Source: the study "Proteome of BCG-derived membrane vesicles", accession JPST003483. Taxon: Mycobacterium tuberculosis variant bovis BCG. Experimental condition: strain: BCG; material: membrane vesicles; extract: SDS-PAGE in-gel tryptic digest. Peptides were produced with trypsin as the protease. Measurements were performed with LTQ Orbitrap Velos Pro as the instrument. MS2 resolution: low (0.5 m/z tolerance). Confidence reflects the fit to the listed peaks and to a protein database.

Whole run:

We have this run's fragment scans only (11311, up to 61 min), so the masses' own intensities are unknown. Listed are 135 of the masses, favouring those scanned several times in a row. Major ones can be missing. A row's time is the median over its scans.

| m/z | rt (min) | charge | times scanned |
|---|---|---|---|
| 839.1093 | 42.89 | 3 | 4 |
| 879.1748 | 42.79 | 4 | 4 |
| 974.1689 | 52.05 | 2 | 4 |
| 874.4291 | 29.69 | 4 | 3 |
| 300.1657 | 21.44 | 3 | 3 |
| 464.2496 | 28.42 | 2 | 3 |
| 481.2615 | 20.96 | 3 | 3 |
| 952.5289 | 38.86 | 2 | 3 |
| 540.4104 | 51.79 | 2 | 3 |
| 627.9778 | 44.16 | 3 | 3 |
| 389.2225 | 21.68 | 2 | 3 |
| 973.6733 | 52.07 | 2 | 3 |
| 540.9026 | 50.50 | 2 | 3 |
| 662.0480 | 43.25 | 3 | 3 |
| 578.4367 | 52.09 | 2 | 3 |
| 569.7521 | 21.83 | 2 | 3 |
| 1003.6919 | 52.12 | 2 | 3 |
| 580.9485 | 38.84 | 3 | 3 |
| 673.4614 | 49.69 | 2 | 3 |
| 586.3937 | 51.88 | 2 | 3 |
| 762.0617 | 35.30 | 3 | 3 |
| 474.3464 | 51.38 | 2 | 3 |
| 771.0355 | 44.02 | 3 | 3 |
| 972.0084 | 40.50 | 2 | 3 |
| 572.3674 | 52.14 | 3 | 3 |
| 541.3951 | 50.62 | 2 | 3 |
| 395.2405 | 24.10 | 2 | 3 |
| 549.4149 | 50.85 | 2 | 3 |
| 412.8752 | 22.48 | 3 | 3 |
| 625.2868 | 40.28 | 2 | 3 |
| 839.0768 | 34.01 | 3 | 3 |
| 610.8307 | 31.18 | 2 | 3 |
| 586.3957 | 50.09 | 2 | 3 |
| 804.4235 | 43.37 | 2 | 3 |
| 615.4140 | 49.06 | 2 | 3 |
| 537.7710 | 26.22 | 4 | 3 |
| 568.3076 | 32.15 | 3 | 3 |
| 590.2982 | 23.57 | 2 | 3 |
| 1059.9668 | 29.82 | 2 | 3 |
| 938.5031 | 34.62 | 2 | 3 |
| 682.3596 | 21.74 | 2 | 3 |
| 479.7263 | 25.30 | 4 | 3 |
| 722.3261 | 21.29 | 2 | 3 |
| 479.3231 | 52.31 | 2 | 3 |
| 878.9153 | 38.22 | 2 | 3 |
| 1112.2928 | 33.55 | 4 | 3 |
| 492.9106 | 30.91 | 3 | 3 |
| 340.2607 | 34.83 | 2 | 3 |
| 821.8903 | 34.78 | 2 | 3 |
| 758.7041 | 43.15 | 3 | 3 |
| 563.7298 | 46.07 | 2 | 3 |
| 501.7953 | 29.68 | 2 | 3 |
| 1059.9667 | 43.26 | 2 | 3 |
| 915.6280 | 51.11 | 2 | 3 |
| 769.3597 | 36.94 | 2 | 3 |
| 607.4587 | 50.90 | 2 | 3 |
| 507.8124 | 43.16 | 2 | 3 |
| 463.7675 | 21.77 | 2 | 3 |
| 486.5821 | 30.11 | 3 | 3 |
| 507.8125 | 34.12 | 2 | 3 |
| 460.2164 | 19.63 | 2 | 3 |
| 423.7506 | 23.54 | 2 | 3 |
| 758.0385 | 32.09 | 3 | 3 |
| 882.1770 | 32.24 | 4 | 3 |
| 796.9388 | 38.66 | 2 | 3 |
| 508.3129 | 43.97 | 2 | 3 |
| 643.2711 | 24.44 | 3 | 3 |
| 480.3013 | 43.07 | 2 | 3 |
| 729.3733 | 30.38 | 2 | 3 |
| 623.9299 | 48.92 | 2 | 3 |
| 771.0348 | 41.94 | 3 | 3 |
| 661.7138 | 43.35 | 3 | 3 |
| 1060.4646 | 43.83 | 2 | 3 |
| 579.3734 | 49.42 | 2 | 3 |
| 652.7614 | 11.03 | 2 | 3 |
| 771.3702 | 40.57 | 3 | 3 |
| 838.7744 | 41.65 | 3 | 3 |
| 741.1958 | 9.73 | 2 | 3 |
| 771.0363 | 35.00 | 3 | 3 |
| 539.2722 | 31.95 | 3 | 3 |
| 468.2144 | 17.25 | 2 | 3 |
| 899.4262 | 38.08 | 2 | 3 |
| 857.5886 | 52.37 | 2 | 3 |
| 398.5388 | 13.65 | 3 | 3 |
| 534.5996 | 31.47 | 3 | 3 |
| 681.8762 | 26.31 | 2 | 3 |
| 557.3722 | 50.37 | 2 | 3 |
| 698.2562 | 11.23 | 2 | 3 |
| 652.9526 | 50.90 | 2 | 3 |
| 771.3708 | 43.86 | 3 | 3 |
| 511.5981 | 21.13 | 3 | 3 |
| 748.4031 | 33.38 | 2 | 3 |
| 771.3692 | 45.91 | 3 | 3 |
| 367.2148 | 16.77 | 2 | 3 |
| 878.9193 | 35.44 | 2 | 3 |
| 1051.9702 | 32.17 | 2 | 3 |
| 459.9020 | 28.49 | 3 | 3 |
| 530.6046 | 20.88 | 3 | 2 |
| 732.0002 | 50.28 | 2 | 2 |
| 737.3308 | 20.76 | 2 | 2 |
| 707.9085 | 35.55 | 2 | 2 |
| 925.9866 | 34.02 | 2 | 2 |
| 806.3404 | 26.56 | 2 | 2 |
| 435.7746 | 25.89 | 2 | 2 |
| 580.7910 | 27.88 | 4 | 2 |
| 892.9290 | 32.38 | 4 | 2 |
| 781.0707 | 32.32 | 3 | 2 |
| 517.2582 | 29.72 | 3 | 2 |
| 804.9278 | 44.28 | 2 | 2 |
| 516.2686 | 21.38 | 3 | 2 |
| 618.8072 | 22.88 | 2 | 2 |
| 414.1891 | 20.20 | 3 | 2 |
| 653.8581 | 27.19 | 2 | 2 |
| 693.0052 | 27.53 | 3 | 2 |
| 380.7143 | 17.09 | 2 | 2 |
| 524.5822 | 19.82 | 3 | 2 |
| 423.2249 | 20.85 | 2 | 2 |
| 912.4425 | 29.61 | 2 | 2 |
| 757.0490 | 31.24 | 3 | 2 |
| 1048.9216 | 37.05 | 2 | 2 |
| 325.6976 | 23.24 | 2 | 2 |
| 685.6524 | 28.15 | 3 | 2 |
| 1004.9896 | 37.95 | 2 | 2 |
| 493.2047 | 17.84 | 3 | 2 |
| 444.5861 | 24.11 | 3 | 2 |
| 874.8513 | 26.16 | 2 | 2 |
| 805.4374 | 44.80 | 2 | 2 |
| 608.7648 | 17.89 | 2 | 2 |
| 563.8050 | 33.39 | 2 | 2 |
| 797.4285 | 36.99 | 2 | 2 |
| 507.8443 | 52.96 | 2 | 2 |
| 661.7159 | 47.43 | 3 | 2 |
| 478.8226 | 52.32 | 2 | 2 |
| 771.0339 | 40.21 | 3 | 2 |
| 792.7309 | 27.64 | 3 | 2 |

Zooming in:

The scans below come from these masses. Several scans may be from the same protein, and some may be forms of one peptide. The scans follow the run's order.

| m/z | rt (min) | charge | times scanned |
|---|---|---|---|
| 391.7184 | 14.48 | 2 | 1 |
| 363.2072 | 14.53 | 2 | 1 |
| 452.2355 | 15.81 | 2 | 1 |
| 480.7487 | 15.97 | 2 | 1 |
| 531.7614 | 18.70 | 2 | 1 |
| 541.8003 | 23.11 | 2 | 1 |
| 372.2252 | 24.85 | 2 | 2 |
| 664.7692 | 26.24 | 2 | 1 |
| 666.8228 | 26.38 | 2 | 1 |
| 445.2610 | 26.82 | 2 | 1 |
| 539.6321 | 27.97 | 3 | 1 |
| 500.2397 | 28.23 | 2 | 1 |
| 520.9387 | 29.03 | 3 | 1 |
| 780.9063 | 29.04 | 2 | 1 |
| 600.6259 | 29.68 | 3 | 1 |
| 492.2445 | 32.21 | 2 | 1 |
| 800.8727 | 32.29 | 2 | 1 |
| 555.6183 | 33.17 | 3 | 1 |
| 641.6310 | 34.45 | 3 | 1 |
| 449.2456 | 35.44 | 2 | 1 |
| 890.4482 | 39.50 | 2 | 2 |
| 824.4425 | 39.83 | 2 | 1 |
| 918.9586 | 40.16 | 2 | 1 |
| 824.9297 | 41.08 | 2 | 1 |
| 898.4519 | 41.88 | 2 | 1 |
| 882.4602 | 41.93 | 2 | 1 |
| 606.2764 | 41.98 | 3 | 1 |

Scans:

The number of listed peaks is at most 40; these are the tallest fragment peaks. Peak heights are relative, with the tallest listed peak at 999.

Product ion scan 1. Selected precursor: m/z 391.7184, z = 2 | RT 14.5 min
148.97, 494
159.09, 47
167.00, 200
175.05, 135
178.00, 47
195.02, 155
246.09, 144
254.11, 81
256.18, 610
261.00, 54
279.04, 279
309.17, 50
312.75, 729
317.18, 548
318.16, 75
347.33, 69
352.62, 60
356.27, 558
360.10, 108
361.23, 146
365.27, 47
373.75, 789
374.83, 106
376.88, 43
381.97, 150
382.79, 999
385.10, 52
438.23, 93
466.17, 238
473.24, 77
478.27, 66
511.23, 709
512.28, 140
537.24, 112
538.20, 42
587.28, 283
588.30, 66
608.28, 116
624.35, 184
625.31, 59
Fragment matches: y1 +R = 175.05, y2 +A = 246.09, y3 +A = 317.18, y4 +H[Carbamidomethyl] = 511.23, y4(2+) = 256.18, y5 +L = 624.35, y5(2+) = 312.75, y6(2+) +S = 356.27, b2 +AS = 159.09, b4 +LH[Carbamidomethyl] = 466.17, b5 +A = 537.24, b6 +A = 608.28, b3-H2O = 254.11, a4 = 438.23, p-H2O(2+) = 382.79, y4 iso1 = 512.28, b5 iso1 = 538.20, y5 iso1 = 625.31
Leading candidate: ASLH[Carbamidomethyl]AAR [90%]

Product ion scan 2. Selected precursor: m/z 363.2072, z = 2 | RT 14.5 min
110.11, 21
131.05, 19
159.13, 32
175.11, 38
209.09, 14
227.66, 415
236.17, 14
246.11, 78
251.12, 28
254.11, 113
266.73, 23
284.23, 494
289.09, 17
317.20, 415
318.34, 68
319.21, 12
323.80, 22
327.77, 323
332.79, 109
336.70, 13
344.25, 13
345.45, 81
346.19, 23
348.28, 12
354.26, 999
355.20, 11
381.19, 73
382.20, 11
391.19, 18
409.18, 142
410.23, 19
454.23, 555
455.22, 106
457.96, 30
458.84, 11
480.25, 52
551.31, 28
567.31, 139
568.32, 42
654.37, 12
Compared with scan 1, the neutral mass is about 57.02 Da lighter. The peaks in common include scan 1's b2, y1, y2 and y3. Shifted by that mass, divided by the ion's charge: scan 1's b4 to 409.18, b5 to 480.25, b6 to 551.31, y4 to 454.23, y4(2+) to 227.66.
Fragment matches: y1 +R = 175.11, y2 +A = 246.11, y3 +A = 317.20, y4 +H = 454.23, y4(2+) = 227.66, y5 +L = 567.31, y5(2+) = 284.23, y6(2+) +S = 327.77, b2 +AS = 159.13, b4 +LH = 409.18, b5 +A = 480.25, b6 +A = 551.31, b3-H2O = 254.11, a4 = 381.19, p-H2O(2+) = 354.26, Imm-H = 110.11, b4 iso1 = 410.23, y4 iso1 = 455.22, y5 iso1 = 568.32
Leading candidate: ASLHAAR [99%]

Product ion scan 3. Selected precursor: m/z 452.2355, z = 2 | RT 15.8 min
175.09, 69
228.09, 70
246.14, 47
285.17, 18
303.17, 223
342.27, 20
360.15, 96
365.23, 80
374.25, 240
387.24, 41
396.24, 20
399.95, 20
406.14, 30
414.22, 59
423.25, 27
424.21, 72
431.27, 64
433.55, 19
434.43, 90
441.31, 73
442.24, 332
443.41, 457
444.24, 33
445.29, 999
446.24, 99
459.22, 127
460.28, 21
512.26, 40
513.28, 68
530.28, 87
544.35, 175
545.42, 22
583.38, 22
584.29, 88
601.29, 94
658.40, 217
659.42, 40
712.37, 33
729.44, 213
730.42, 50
Fragment matches: y3 +GAR = 303.17, y4 +A = 374.25, y5 +A = 445.29, y6 +V = 544.35, y7 +N = 658.40, y8 +A = 729.44, y8(2+) = 365.23, b4 = 360.15, b5 +V = 459.22, b6 +A = 530.28, b7 +A = 601.29, y3-H2O = 285.17, b3-H2O = 228.09, b5-H2O = 441.31, b5-NH3 = 442.24, b6-H2O = 512.26, b6-NH3 = 513.28, b7-H2O = 583.38, b7-NH3 = 584.29, a5 = 431.27, p-H2O(2+) = 443.41, y5 iso1 = 446.24, b5 iso1 = 460.28, y6 iso1 = 545.42, y7 iso1 = 659.42, y8 iso1 = 730.42
Leading candidate: SSANVAAGAR [99%]

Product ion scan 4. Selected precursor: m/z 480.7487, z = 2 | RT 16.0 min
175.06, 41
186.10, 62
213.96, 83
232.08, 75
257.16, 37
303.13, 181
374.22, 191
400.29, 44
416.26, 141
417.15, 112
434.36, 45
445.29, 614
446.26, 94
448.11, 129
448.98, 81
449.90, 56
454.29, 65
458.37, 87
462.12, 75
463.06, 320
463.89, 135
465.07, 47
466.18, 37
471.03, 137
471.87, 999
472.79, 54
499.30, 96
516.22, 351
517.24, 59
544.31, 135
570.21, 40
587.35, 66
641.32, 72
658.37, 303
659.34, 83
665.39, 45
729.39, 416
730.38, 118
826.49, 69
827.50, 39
Compared with scan 3, this peptide measures about 57.03 Da heavier. The peaks in common include scan 3's y4, y5, y6, y7 and y8. Moved by the same mass: that scan's b4 to 417.15, b5 to 516.22, b6 to 587.35.
Fragment matches: y1 +R = 175.06, y4 +AGA = 374.22, y5 +A = 445.29, y6 +V = 544.31, y7 +N = 658.37, y8 +A = 729.39, b2 +[Carbamidomethyl]-SS = 232.08, b4 +AN = 417.15, b5 +V = 516.22, b6 +A = 587.35, b2-H2O = 213.96, b5-NH3 = 499.30, b6-NH3 = 570.21, b3 or y3 = 303.13, p-H2O(2+) = 471.87, y5 iso1 = 446.26, b5 iso1 = 517.24, y7 iso1 = 659.34, y8 iso1 = 730.38
Leading candidate: [Carbamidomethyl]-SSANVAAGAR [60%]

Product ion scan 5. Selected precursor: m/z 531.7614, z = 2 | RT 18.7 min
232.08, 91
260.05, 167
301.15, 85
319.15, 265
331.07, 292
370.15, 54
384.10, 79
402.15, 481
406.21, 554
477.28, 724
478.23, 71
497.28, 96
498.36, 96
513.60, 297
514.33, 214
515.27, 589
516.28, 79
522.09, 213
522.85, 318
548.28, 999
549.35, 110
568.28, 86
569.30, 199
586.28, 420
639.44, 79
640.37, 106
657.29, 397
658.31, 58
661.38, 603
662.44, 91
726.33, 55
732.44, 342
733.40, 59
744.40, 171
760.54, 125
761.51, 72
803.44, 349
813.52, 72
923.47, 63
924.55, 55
Fragment matches: y3 +SGR = 319.15, y4 +S = 406.21, y5 +A = 477.28, y6 +A = 548.28, y7 +L = 661.38, y8 +A = 732.44, y9 +A = 803.44, b2 +[Carbamidomethyl]-SD = 260.05, b3 +A = 331.07, b4 +A = 402.15, b5 +L = 515.27, b6 +A = 586.28, b7 +A = 657.29, b8 +S = 744.40, y3-H2O = 301.15, b4-H2O = 384.10, b5-H2O = 497.28, b6-H2O = 568.28, b7-H2O = 639.44, b8-H2O = 726.33, a2 or y2 = 232.08, p-H2O(2+) = 522.85, y5 iso1 = 478.23, b5 iso1 = 516.28, y6 iso1 = 549.35, b7 iso1 = 658.31, y7 iso1 = 662.44, y8 iso1 = 733.40
Leading candidate: [Carbamidomethyl]-SDAALAASSGR [70%]

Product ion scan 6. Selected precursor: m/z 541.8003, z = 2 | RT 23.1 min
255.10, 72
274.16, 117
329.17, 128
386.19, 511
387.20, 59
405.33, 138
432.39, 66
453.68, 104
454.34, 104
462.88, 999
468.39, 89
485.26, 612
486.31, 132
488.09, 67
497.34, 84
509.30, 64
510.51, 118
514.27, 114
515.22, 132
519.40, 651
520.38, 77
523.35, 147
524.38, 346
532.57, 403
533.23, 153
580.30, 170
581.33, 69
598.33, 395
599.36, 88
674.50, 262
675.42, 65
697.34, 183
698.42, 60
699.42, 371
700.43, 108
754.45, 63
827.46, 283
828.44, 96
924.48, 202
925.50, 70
Fragment matches: y3 +GPR = 329.17, y4 +G = 386.19, y6 +LV = 598.33, y7 +T = 699.42, y8 +Q = 827.46, y9 +P = 924.48, y9(2+) = 462.88, b6 = 697.34, b7 +G = 754.45, y2-NH3 = 255.10, y8-H2O(2+) = 405.33, b5-H2O = 580.30, y5 or b4 = 485.26, p-H2O(2+) = 532.57, y4 iso1 = 387.20, y6 iso1 = 599.36, b6 iso1 = 698.42, y7 iso1 = 700.43, y8 iso1 = 828.44, y9 iso1 = 925.50
Leading candidate: [Carbamidomethyl]-TPQTLVGGPR [85%]

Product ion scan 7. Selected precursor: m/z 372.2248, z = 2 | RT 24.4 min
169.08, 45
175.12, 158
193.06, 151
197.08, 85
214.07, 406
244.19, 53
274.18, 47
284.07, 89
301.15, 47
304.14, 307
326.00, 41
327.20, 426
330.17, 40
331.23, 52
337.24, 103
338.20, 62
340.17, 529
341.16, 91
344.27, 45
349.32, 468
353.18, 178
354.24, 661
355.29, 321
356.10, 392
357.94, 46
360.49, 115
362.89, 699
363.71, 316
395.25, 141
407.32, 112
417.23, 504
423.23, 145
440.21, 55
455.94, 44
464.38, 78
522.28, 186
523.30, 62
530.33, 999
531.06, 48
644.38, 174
Fragment matches: y1 +R = 175.12, y2 +E = 304.14, y3 +L = 417.23, y4 +L = 530.33, y6 +GG = 644.38, b3 +VGG = 214.07, b4 +L = 327.20, b5 +L = 440.21, b3-NH3 = 197.08, p-H2O(2+) = 362.89
Leading candidate: VGGLLER [98%]

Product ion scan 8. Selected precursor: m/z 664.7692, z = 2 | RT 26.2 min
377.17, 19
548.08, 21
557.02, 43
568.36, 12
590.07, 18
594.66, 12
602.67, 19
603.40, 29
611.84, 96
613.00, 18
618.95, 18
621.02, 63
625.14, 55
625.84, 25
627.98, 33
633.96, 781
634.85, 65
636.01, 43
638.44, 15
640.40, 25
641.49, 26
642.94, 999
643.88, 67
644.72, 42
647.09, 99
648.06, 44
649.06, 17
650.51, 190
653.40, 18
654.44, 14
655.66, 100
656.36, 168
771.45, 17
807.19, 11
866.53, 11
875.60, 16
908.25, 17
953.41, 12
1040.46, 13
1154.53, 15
Fragment matches: y5 = 603.40, y10(2+) = 557.02, b6 = 611.84, p-H2O(2+) = 655.66, b6 iso1 = 613.00
Leading candidate: TDAEAANLIDSR with an iron(III) ion in place of three protons (+52.911 Da); the site is not settled [35%]

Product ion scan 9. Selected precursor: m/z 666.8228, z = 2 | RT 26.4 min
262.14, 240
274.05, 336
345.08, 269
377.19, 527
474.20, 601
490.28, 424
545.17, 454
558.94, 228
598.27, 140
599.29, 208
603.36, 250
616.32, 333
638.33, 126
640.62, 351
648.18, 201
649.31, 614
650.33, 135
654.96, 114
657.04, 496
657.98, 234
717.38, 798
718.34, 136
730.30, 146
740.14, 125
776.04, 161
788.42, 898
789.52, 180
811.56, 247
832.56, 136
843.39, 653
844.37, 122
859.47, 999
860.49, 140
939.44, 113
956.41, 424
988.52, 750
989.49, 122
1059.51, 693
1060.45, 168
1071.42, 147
Fragment matches: y2 +SR = 262.14, y3 +D = 377.19, y4 +I = 490.28, y5 +L = 603.36, y6 +N = 717.38, y7 +A = 788.42, y8 +A = 859.47, y9 +E = 988.52, y10 +A = 1059.51, b2 +[Carbamidomethyl]-TD = 274.05, b3 +A = 345.08, b4 +E = 474.20, b5 +A = 545.17, b6 +A = 616.32, b7 +N = 730.30, b8 +L = 843.39, b9 +I = 956.41, b10 +D = 1071.42, b6-H2O = 598.27, b9-NH3 = 939.44, y6 iso1 = 718.34, y7 iso1 = 789.52, b8 iso1 = 844.37, y8 iso1 = 860.49, y9 iso1 = 989.49, y10 iso1 = 1060.45
Leading candidate: [Carbamidomethyl]-TDAEAANLIDSR [70%]

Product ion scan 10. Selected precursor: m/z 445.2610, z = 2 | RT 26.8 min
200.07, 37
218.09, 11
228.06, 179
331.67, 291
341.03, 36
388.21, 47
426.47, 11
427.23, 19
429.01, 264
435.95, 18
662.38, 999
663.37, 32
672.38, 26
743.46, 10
Fragment matches: y2 +AK = 218.09, y6 = 662.38, y6(2+) = 331.67, y7(2+) +I = 388.21, b3 +GGI = 228.06, b7 = 672.38, b8 +A = 743.46, y6 iso1 = 663.37
Leading candidate: GGIPYAIAK [99%]

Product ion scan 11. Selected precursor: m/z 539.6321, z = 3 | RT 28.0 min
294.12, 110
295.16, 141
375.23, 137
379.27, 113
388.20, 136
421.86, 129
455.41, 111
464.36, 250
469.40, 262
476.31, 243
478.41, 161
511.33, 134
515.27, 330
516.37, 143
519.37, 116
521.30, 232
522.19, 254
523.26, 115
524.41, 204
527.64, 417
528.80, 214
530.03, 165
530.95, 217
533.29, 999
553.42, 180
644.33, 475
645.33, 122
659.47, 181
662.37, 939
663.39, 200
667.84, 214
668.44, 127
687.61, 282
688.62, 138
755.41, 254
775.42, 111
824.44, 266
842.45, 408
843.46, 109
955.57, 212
Fragment matches: y3 +TVR = 375.23, y4 +T = 476.31, y5 +G = 533.29, y6 +E = 662.37, y7 +I = 775.42, y7(2+) = 388.20, b7 = 755.41, b8 +S = 842.45, b8(2+) = 421.86, b9 +I = 955.57, b9(2+) = 478.41, y5-H2O = 515.27, y6-H2O = 644.33, b8-H2O = 824.44, b9-H2O(2+) = 469.40, y5-H2O iso1 = 516.37, y6 iso1 = 663.39, b8 iso1 = 843.46
Leading candidate: IKGVEDISIEGTTVR [99%]

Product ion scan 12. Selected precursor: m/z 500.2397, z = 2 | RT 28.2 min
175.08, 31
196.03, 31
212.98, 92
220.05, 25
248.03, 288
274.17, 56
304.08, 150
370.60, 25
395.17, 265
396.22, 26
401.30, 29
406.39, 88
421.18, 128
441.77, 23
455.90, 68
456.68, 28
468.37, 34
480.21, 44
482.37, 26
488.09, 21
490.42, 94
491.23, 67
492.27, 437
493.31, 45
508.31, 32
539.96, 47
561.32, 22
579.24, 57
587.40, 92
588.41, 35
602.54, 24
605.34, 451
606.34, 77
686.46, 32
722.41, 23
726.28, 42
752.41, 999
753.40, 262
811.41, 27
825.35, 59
Fragment matches: y1 +R = 175.08, y2 +V = 274.17, y3 +M[Oxidation] = 421.18, y4 +A = 492.27, y5 +L = 605.34, y6 +F = 752.41, b2 +SC[Carbamidomethyl] = 248.03, b3 +F = 395.17, b4 +L = 508.31, b5 +A = 579.24, b6 +M[Oxidation] = 726.28, b7 +V = 825.35, b5-H2O = 561.32, a2 = 220.05, a4 = 480.21, b3 iso1 = 396.22, y4 iso1 = 493.31, y5 iso1 = 606.34, y6 iso1 = 753.40
Leading candidate: SC[Carbamidomethyl]FLAM[Oxidation]VR [99%]

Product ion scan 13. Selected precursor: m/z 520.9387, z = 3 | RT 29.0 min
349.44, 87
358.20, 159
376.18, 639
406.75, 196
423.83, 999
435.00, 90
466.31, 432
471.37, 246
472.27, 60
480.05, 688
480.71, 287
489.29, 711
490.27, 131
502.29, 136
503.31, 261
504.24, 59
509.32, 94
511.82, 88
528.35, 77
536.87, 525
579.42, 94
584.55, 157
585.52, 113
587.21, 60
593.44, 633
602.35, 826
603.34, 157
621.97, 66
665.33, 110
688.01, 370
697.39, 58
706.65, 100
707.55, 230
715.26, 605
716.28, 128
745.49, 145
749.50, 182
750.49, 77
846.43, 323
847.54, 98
Fragment matches: y4 = 376.18, y5 +L = 489.29, y6 +L = 602.35, y7 +F = 749.50, y8 +P = 846.43, y8(2+) = 423.83, y12(2+) = 688.01, y13(2+) +D = 745.49, b5 = 587.21, b6 +Q = 715.26, b7(2+) +P = 406.75, b8(2+) +F = 480.05, b9(2+) +L = 536.87, b10(2+) +L = 593.44, b11(2+) +G = 621.97, b6-H2O = 697.39, y4-H2O or b6(2+) = 358.20, y5 iso1 = 490.27, y6 iso1 = 603.34, b6 iso1 = 716.28, y7 iso1 = 750.49, y8 iso1 = 847.54
Leading candidate: ADERDQPFLLGATK [99%]

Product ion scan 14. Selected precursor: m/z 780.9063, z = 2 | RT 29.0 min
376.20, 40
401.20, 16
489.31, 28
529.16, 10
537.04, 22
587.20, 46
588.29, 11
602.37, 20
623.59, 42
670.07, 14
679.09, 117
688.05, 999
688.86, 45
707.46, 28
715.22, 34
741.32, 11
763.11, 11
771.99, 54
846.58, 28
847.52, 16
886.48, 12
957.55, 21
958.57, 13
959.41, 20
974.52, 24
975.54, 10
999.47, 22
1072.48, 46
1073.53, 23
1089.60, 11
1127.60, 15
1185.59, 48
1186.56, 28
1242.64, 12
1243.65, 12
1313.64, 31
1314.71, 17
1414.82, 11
Same neutral mass as scan 13, in a different charge state and at about the same time. The peaks in common include that scan's b5, b6, y4, y5, y6, y8 and y12(2+).
Fragment matches: y4 = 376.20, y5 +L = 489.31, y6 +L = 602.37, y8 +PF = 846.58, y9 +Q = 974.52, y11(2+) +RD = 623.59, y12(2+) +E = 688.05, b5 = 587.20, b6 +Q = 715.22, b8 +PF = 959.41, b9 +L = 1072.48, b10 +L = 1185.59, b11 +G = 1242.64, b12 +A = 1313.64, y9-NH3 = 957.55, y12-H2O(2+) = 679.09, p-H2O(2+) = 771.99, b5 iso1 = 588.29, y8 iso1 = 847.52, y9-NH3 iso1 = 958.57, y9 iso1 = 975.54, b9 iso1 = 1073.53, b10 iso1 = 1186.56, b11 iso1 = 1243.65, b12 iso1 = 1314.71
Leading candidate: ADERDQPFLLGATK [99%]

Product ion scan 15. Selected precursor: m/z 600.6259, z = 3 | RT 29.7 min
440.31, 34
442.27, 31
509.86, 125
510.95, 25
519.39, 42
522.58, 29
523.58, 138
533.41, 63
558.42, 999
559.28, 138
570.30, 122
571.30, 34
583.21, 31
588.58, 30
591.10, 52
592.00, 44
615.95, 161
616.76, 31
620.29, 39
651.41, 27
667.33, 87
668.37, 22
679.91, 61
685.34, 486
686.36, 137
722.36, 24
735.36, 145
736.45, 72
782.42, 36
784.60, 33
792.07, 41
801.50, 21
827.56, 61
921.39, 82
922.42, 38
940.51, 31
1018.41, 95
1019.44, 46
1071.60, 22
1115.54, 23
Fragment matches: y5 = 620.29, y6 +D = 735.36, y7 +W = 921.39, y8 +P = 1018.41, y8(2+) = 509.86, y9 +P = 1115.54, y9(2+) = 558.42, y10(2+) +D = 615.95, y11(2+) +A = 651.41, y12(2+) +G = 679.91, b6 = 570.30, b7 +D = 685.34, b8 +P = 782.42, b9(2+) +P = 440.31, b10(2+) +W = 533.41, b15(2+) = 827.56, b7-H2O = 667.33, b6 iso1 = 571.30, b7 iso1 = 686.36, y7 iso1 = 922.42, y8 iso1 = 1019.44
Leading candidate: AKELGADPPWDC[Carbamidomethyl]ELAK [99%]

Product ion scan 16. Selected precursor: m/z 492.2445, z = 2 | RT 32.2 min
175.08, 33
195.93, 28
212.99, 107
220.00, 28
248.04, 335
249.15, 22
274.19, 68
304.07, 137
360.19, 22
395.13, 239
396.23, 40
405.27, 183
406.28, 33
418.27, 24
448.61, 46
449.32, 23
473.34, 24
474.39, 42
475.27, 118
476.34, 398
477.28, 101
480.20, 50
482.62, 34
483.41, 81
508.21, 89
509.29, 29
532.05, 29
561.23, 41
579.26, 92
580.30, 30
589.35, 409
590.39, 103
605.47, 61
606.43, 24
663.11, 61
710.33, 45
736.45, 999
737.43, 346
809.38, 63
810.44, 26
Relative to scan 12, the neutral mass is about 15.99 Da lighter. Recurring here: that scan's b2, b3, b4, b5, y1 and y2. Shifted by that mass: scan 12's b6 to 710.33, b7 to 809.38, y3 to 405.27, y4 to 476.34, y5 to 589.35.
Fragment matches: y1 +R = 175.08, y2 +V = 274.19, y3 +M = 405.27, y4 +A = 476.34, y5 +L = 589.35, y6 +F = 736.45, b2 +SC[Carbamidomethyl] = 248.04, b3 +F = 395.13, b4 +L = 508.21, b5 +A = 579.26, b6 +M = 710.33, b7 +V = 809.38, b5-H2O = 561.23, a2 = 220.00, a4 = 480.20, p-H2O(2+) = 483.41, b3 iso1 = 396.23, y3 iso1 = 406.28, y4 iso1 = 477.28, b4 iso1 = 509.29, b5 iso1 = 580.30, y5 iso1 = 590.39, y6 iso1 = 737.43, b7 iso1 = 810.44
Leading candidate: SC[Carbamidomethyl]FLAMVR [99%]

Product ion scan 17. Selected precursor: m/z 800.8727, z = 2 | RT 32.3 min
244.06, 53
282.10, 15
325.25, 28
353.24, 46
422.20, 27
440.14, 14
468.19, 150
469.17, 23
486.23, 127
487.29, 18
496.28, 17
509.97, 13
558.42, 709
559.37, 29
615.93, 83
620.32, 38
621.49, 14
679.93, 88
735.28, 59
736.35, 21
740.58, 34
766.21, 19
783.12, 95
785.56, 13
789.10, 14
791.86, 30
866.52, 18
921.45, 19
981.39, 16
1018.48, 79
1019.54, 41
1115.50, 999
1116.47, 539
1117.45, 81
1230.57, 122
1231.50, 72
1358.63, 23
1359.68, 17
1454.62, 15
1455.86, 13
Compared with scan 15, this peptide measures about 199.13 Da lighter. The peaks in common include scan 15's y5, y6, y8, y9, y9(2+), y10(2+) and y12(2+). Shifted by that mass: scan 15's b7 to 486.23 (b5 here).
Fragment matches: y5 = 620.32, y6 +D = 735.28, y8 +PW = 1018.48, y9 +P = 1115.50, y9(2+) = 558.42, y10 +D = 1230.57, y10(2+) = 615.93, y12 +GA = 1358.63, y12(2+) = 679.93, b5 = 486.23, b9 = 981.39, b4-H2O = 353.24, b5-H2O = 468.19, p-H2O(2+) = 791.86, b5 iso1 = 487.29, y5 iso1 = 621.49, y8 iso1 = 1019.54, y9 iso1 = 1116.47, y10 iso1 = 1231.50, y12 iso1 = 1359.68
Leading candidate: ELGADPPWDC[Carbamidomethyl]ELAK [99%]

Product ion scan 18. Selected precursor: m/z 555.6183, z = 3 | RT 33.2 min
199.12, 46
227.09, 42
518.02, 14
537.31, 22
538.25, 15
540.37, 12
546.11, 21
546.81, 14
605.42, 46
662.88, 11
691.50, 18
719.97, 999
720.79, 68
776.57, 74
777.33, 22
Fragment matches: y4 = 540.37, y10(2+) = 605.42, y13(2+) +GGD = 719.97, y14(2+) +L = 776.57, b2 +LL = 227.09, a2 = 199.12
Leading candidate: LLGGDPWTDAVDLHR [90%]

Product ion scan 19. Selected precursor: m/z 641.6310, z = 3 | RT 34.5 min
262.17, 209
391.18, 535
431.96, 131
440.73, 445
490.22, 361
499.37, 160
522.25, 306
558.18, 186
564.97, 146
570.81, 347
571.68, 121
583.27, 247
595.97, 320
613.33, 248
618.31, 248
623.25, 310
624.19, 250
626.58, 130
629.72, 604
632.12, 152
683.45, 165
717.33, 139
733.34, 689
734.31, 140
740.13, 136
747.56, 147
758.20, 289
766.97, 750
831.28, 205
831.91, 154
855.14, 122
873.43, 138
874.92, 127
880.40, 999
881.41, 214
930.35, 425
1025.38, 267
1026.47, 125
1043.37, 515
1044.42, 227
Fragment matches: y2 +SR = 262.17, y3 +E = 391.18, y4 +V = 490.22, y5 +Q = 618.31, y6 +D = 733.34, y7 +F = 880.40, y7(2+) = 440.73, y10(2+) +DGI = 583.27, y12(2+) +SI = 683.45, y13(2+) +Q = 747.56, b5 = 558.18, b8 +SID = 873.43, b9 +G = 930.35, b10 +I = 1043.37, b10(2+) = 522.25, b11(2+) +F = 595.97, b13(2+) +DQ = 717.33, b14(2+) +V = 766.97, b16(2+) +ES = 874.92, y6 iso1 = 734.31, y7 iso1 = 881.41, b10 iso1 = 1044.42
Leading candidate: EDGQQSIDGIFDQVESR [99%]

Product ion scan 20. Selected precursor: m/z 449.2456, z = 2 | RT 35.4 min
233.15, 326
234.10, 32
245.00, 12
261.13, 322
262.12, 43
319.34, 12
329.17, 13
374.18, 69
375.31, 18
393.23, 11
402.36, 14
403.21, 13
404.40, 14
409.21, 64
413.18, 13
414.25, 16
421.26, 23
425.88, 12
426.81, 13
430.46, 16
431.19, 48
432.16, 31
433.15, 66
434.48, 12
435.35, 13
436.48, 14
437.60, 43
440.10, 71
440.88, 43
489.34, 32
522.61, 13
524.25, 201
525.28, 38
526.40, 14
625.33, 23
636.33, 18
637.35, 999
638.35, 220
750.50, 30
Fragment matches: y2 +SR = 262.12, y3 +F = 409.21, y4 +D = 524.25, y5 +L = 637.35, y6 +L = 750.50, b2 +FL = 261.13, b3 +L = 374.18, b4 +D = 489.34, a2 = 233.15, b3 iso1 = 375.31, y4 iso1 = 525.28, y5 iso1 = 638.35
Leading candidate: FLLDFSR [99%]

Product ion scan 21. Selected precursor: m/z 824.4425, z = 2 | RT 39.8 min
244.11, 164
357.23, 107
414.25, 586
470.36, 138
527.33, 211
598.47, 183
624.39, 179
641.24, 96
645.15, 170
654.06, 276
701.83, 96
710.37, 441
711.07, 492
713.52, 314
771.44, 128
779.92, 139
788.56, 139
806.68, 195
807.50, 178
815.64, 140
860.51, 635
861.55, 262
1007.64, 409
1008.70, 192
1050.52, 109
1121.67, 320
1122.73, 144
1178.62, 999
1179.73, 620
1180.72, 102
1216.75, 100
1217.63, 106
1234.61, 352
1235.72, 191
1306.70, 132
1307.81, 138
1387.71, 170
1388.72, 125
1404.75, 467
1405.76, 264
Fragment matches: y2 +PK = 244.11, y4 +GL = 414.25, y6 +AI = 598.47, y7 +D = 713.52, y8 +F = 860.51, y9 +F = 1007.64, y10 +N = 1121.67, y11 +G = 1178.62, y12 +Q = 1306.70, y12(2+) = 654.06, y13(2+) +L = 710.37, b4 = 470.36, b6 +GN = 641.24, b7 +F = 788.56, b9 +FD = 1050.52, b11 +AI = 1234.61, b13 +GL = 1404.75, b6-NH3 = 624.39, b7-NH3 = 771.44, b11-NH3 = 1217.63, b13-NH3 = 1387.71, y3 or y7(2+) = 357.23, b5 or y5 = 527.33, p-H2O(2+) = 815.64, y8 iso1 = 861.55, y9 iso1 = 1008.70, y10 iso1 = 1122.73, y11 iso1 = 1179.73, b11 iso1 = 1235.72, b13-NH3 iso1 = 1388.72, b13 iso1 = 1405.76
Leading candidate: IDLQGNFFDAIGLPK [99%]

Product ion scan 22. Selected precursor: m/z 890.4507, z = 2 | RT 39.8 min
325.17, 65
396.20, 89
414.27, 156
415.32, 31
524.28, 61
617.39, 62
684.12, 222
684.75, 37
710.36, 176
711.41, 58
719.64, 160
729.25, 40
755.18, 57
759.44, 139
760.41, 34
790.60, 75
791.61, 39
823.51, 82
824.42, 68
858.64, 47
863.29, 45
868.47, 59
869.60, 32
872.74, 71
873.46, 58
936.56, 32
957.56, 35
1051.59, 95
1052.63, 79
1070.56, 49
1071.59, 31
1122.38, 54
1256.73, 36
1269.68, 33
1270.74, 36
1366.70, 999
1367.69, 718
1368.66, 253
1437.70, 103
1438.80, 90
Fragment matches: y4 = 524.28, y5 +W = 710.36, y6 +L = 823.51, y7 +I = 936.56, y8 +D = 1051.59, y10 +FA = 1269.68, y11 +P = 1366.70, y11(2+) = 684.12, y12 +A = 1437.70, y12(2+) = 719.64, y14(2+) +AA = 790.60, b5 = 414.27, b10 = 957.56, b11 +L = 1070.56, b12 +W = 1256.73, b4-H2O = 325.17, b5-H2O = 396.20, b5 iso1 = 415.32, b11 iso1 = 1071.59, y11 iso1 = 1367.69, y12 iso1 = 1438.80
Leading candidate: SLAAAPFADILWM[Oxidation]ETK [99%]

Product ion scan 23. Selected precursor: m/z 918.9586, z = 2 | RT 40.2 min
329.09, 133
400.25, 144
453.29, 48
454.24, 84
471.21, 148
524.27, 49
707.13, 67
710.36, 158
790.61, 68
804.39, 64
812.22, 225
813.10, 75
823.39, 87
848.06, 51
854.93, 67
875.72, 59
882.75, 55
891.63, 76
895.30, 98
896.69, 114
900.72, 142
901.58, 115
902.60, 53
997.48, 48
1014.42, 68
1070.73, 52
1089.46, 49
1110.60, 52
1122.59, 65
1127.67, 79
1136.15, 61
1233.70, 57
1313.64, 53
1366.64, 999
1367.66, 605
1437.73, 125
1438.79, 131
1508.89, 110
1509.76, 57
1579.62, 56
Against scan 22, this peptide measures about 57.02 Da heavier. Recurring here: scan 22's y4, y5, y6, y11, y12 and y14(2+). Moved by the same mass: scan 22's b5 to 471.21, b10 to 1014.42, b11 to 1127.67, b12 to 1313.64.
Fragment matches: y4 = 524.27, y5 +W = 710.36, y6 +L = 823.39, y9 +ADI = 1122.59, y11 +PF = 1366.64, y12 +A = 1437.73, y13 +A = 1508.89, y14(2+) +A = 790.61, b3 +[Carbamidomethyl]-SLA = 329.09, b4 +A = 400.25, b5 +A = 471.21, b10 = 1014.42, b11 +L = 1127.67, b12 +W = 1313.64, b5-H2O = 453.29, b5-NH3 = 454.24, b10-NH3 = 997.48, b11-NH3 = 1110.60, y11 iso1 = 1367.66, y12 iso1 = 1438.79, y13 iso1 = 1509.76
Leading candidate: [Carbamidomethyl]-SLAAAPFADILWM[Oxidation]ETK [70%]

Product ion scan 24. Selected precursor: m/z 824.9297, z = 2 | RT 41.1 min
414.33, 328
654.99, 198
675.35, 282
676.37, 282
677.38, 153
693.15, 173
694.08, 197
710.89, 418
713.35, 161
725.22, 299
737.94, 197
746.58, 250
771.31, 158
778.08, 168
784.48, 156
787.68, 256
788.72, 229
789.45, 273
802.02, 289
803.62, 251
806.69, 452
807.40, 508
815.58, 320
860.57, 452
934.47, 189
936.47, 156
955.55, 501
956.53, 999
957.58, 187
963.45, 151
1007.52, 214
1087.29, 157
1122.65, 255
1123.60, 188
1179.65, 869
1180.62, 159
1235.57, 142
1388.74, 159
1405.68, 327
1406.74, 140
Compared with scan 21, this peptide measures about 0.97 Da heavier. The peaks in common include scan 21's y4, y7, y8 and y9.
Fragment matches: y4 = 414.33, y7 +DAI = 713.35, y8 +F = 860.57, y9 +F = 1007.52, y10 +N[Deamidated] = 1122.65, y11 +G = 1179.65, y13(2+) +LQ = 710.89, b7 = 789.45, b8 +F = 936.47, b11 +DAI = 1235.57, b13 +GL = 1405.68, b13-NH3 = 1388.74, p-H2O(2+) = 815.58, y10 iso1 = 1123.60, y11 iso1 = 1180.62, b13 iso1 = 1406.74
Leading candidate: IDLQGN[Deamidated]FFDAIGLPK [98%]

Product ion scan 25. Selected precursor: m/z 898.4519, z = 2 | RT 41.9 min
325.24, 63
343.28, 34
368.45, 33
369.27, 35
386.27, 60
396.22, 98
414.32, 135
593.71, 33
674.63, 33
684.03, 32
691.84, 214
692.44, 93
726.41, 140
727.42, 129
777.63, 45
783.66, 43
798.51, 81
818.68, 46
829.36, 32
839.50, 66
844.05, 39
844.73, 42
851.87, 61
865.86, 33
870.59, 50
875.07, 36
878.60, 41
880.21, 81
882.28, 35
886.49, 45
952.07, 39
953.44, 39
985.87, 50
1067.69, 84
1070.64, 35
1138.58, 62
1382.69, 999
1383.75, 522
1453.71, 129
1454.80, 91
Compared with scan 22, the neutral mass is about 16.00 Da heavier. Shared peaks include that scan's b5 and b11. Shifted by that mass, divided by the ion's charge: scan 22's y5 to 726.41, y6 to 839.50, y8 to 1067.69, y11 to 1382.69, y11(2+) to 691.84.
Fragment matches: y5 = 726.41, y6 +L = 839.50, y8 +DI = 1067.69, y9 +A = 1138.58, y11 +PF = 1382.69, y11(2+) = 691.84, y12 +A = 1453.71, y14(2+) +AA = 798.51, b4 = 343.28, b5 +A = 414.32, b11 = 1070.64, b4-H2O = 325.24, b5-H2O = 396.22, a5 = 386.27, y11 iso1 = 1383.75, y12 iso1 = 1454.80
Leading candidate: SLAAAPFADILWM[Dioxidation]ETK [55%]; alternatively SLAAAPFADILW[Dioxidation]METK [30%]

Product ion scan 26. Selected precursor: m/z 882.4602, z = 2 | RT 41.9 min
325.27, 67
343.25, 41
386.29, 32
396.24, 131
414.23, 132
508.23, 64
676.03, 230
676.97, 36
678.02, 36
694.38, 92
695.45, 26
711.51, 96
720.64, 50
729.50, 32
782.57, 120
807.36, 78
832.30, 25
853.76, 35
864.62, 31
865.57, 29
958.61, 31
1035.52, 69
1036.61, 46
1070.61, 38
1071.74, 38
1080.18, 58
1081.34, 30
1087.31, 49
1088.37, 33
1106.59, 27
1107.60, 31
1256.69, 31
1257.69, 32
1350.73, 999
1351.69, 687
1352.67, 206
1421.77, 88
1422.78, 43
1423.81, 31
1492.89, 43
Compared with scan 22, the neutral mass is about 15.98 Da lighter. Shared peaks include scan 22's b5, b11 and b12. Moved by the same mass: scan 22's y4 to 508.23, y5 to 694.38, y6 to 807.36, y8 to 1035.52, y11 to 1350.73.
Fragment matches: y4 = 508.23, y5 +W = 694.38, y6 +L = 807.36, y8 +DI = 1035.52, y9 +A = 1106.59, y11 +PF = 1350.73, y11(2+) = 676.03, y12 +A = 1421.77, y13 +A = 1492.89, y14(2+) +A = 782.57, b4 = 343.25, b5 +A = 414.23, b8 +PFA = 729.50, b11 +DIL = 1070.61, b12 +W = 1256.69, b4-H2O = 325.27, b5-H2O = 396.24, a5 = 386.29, y12(2+) or b8-H2O = 711.51, y5 iso1 = 695.45, y8 iso1 = 1036.61, y11 iso1 = 1351.69, y12 iso1 = 1422.78
Leading candidate: SLAAAPFADILWMETK [99%]

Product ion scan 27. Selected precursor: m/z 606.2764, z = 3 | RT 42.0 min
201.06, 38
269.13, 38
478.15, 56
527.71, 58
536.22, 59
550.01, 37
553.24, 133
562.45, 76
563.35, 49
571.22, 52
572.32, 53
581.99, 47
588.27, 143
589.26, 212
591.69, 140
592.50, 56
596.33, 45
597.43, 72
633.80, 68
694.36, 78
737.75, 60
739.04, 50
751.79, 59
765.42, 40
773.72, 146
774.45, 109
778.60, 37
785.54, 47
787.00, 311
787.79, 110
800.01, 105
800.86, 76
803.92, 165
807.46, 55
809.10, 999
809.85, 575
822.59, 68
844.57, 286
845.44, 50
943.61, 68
Fragment matches: y5 = 694.36, y6 +L = 807.46, y12(2+) = 737.75, y13(2+) +A = 773.72, y14(2+) +A = 809.10, b2 +SL = 201.06, b11(2+) = 562.45, b14(2+) +WME = 785.54, y14-H2O(2+) = 800.01, b11-H2O(2+) = 553.24
Leading candidate: SLAAAPFADILWMETK plus an iron(III) ion in place of three protons (+52.911 Da), site not determined [40%]

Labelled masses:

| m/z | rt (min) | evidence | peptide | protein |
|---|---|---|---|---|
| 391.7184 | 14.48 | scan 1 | ASLH[Carbamidomethyl]AAR | icl2 (or a close relative) |
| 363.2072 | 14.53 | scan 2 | ASLHAAR | icl2 (or a close relative) |
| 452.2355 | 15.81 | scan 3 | SSANVAAGAR | carbonic anhydrase (A0AB73YL74) |
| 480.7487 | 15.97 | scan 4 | [Carbamidomethyl]-SSANVAAGAR (uncertain) | carbonic anhydrase (A0AB73YL74), if the peptide is right |
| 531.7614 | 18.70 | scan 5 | [Carbamidomethyl]-SDAALAASSGR (uncertain) | icl2 (or a close relative), if the peptide is right |
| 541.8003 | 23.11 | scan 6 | [Carbamidomethyl]-TPQTLVGGPR | icl2 (or a close relative) |
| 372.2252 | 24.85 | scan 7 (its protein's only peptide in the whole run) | VGGLLER | Uncharacterized protein (A0A655CVT7) (rests on one peptide) |
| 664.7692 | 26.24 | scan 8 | TDAEAANLIDSR and an iron(III) ion in place of three protons (+52.911 Da), position not fixed by the fragments (only a guess) | icl2 (or a close relative), if the peptide is right |
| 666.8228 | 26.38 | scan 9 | [Carbamidomethyl]-TDAEAANLIDSR (uncertain) | icl2 (or a close relative), if the peptide is right |
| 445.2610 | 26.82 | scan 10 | GGIPYAIAK | icl2 (or a close relative) |
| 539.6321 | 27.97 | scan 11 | IKGVEDISIEGTTVR | Rv1218c |
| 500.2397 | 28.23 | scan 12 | SC[Carbamidomethyl]FLAM[Oxidation]VR | icl2 (or a close relative) |
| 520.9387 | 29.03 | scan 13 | ADERDQPFLLGATK | icl2 (or a close relative) |
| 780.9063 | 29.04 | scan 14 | ADERDQPFLLGATK | icl2 (or a close relative) |
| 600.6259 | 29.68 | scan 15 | AKELGADPPWDC[Carbamidomethyl]ELAK | icl2 (or a close relative) |
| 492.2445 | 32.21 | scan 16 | SC[Carbamidomethyl]FLAMVR | icl2 (or a close relative) |
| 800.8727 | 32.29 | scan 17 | ELGADPPWDC[Carbamidomethyl]ELAK | icl2 (or a close relative) |
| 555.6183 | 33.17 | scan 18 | LLGGDPWTDAVDLHR | Rv1218c |
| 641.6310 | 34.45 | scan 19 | EDGQQSIDGIFDQVESR | icl2 |
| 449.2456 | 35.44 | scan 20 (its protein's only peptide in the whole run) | FLLDFSR | uvrD2 (rests on one peptide) |
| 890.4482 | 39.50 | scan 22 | SLAAAPFADILWM[Oxidation]ETK | icl2 (or a close relative) |
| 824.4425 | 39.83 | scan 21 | IDLQGNFFDAIGLPK | carbonic anhydrase (A0AB73YL74) |
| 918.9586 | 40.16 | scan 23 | [Carbamidomethyl]-SLAAAPFADILWM[Oxidation]ETK (uncertain) | icl2 (or a close relative), if the peptide is right |
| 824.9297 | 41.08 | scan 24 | IDLQGN[Deamidated]FFDAIGLPK | carbonic anhydrase (A0AB73YL74) |
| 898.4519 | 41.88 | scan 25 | SLAAAPFADILWM[Dioxidation]ETK (site uncertain) | icl2 (or a close relative) |
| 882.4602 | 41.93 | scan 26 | SLAAAPFADILWMETK | icl2 (or a close relative) |
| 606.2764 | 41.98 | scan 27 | SLAAAPFADILWMETK with an iron(III) ion in place of three protons (+52.911 Da) (unlocalised) (only a guess) | icl2 (or a close relative), if the peptide is right |

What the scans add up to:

- Scans 1, 2, 6, 10, 12, 13, 14, 15, 16, 17, 19, 22, 25 and 26: 9 peptides of Isocitrate lyase 2 (icl2, Q8VJU4). These scans cover residues 265-278, 286-293, 341-357, 403-409, 412-427, 437-461 and 564-573 of its 766 residues. 8 of the peptides could also come from a close relative. Scans 5, 8, 9, 23 and 27 may belong here too.
- Scans 3, 21 and 24: 2 peptides of carbonic anhydrase (DSJ38_13015, A0AB73YL74). These scans cover residues 232-246 and 326-335 of its 764 residues. Scan 4 may belong here too.
- Scans 11 and 18: 2 peptides of Multidrug efflux system ATP-binding protein Rv1218c (Rv1218c, O86311). These scans cover residues 68-82 and 244-258 of its 311 residues.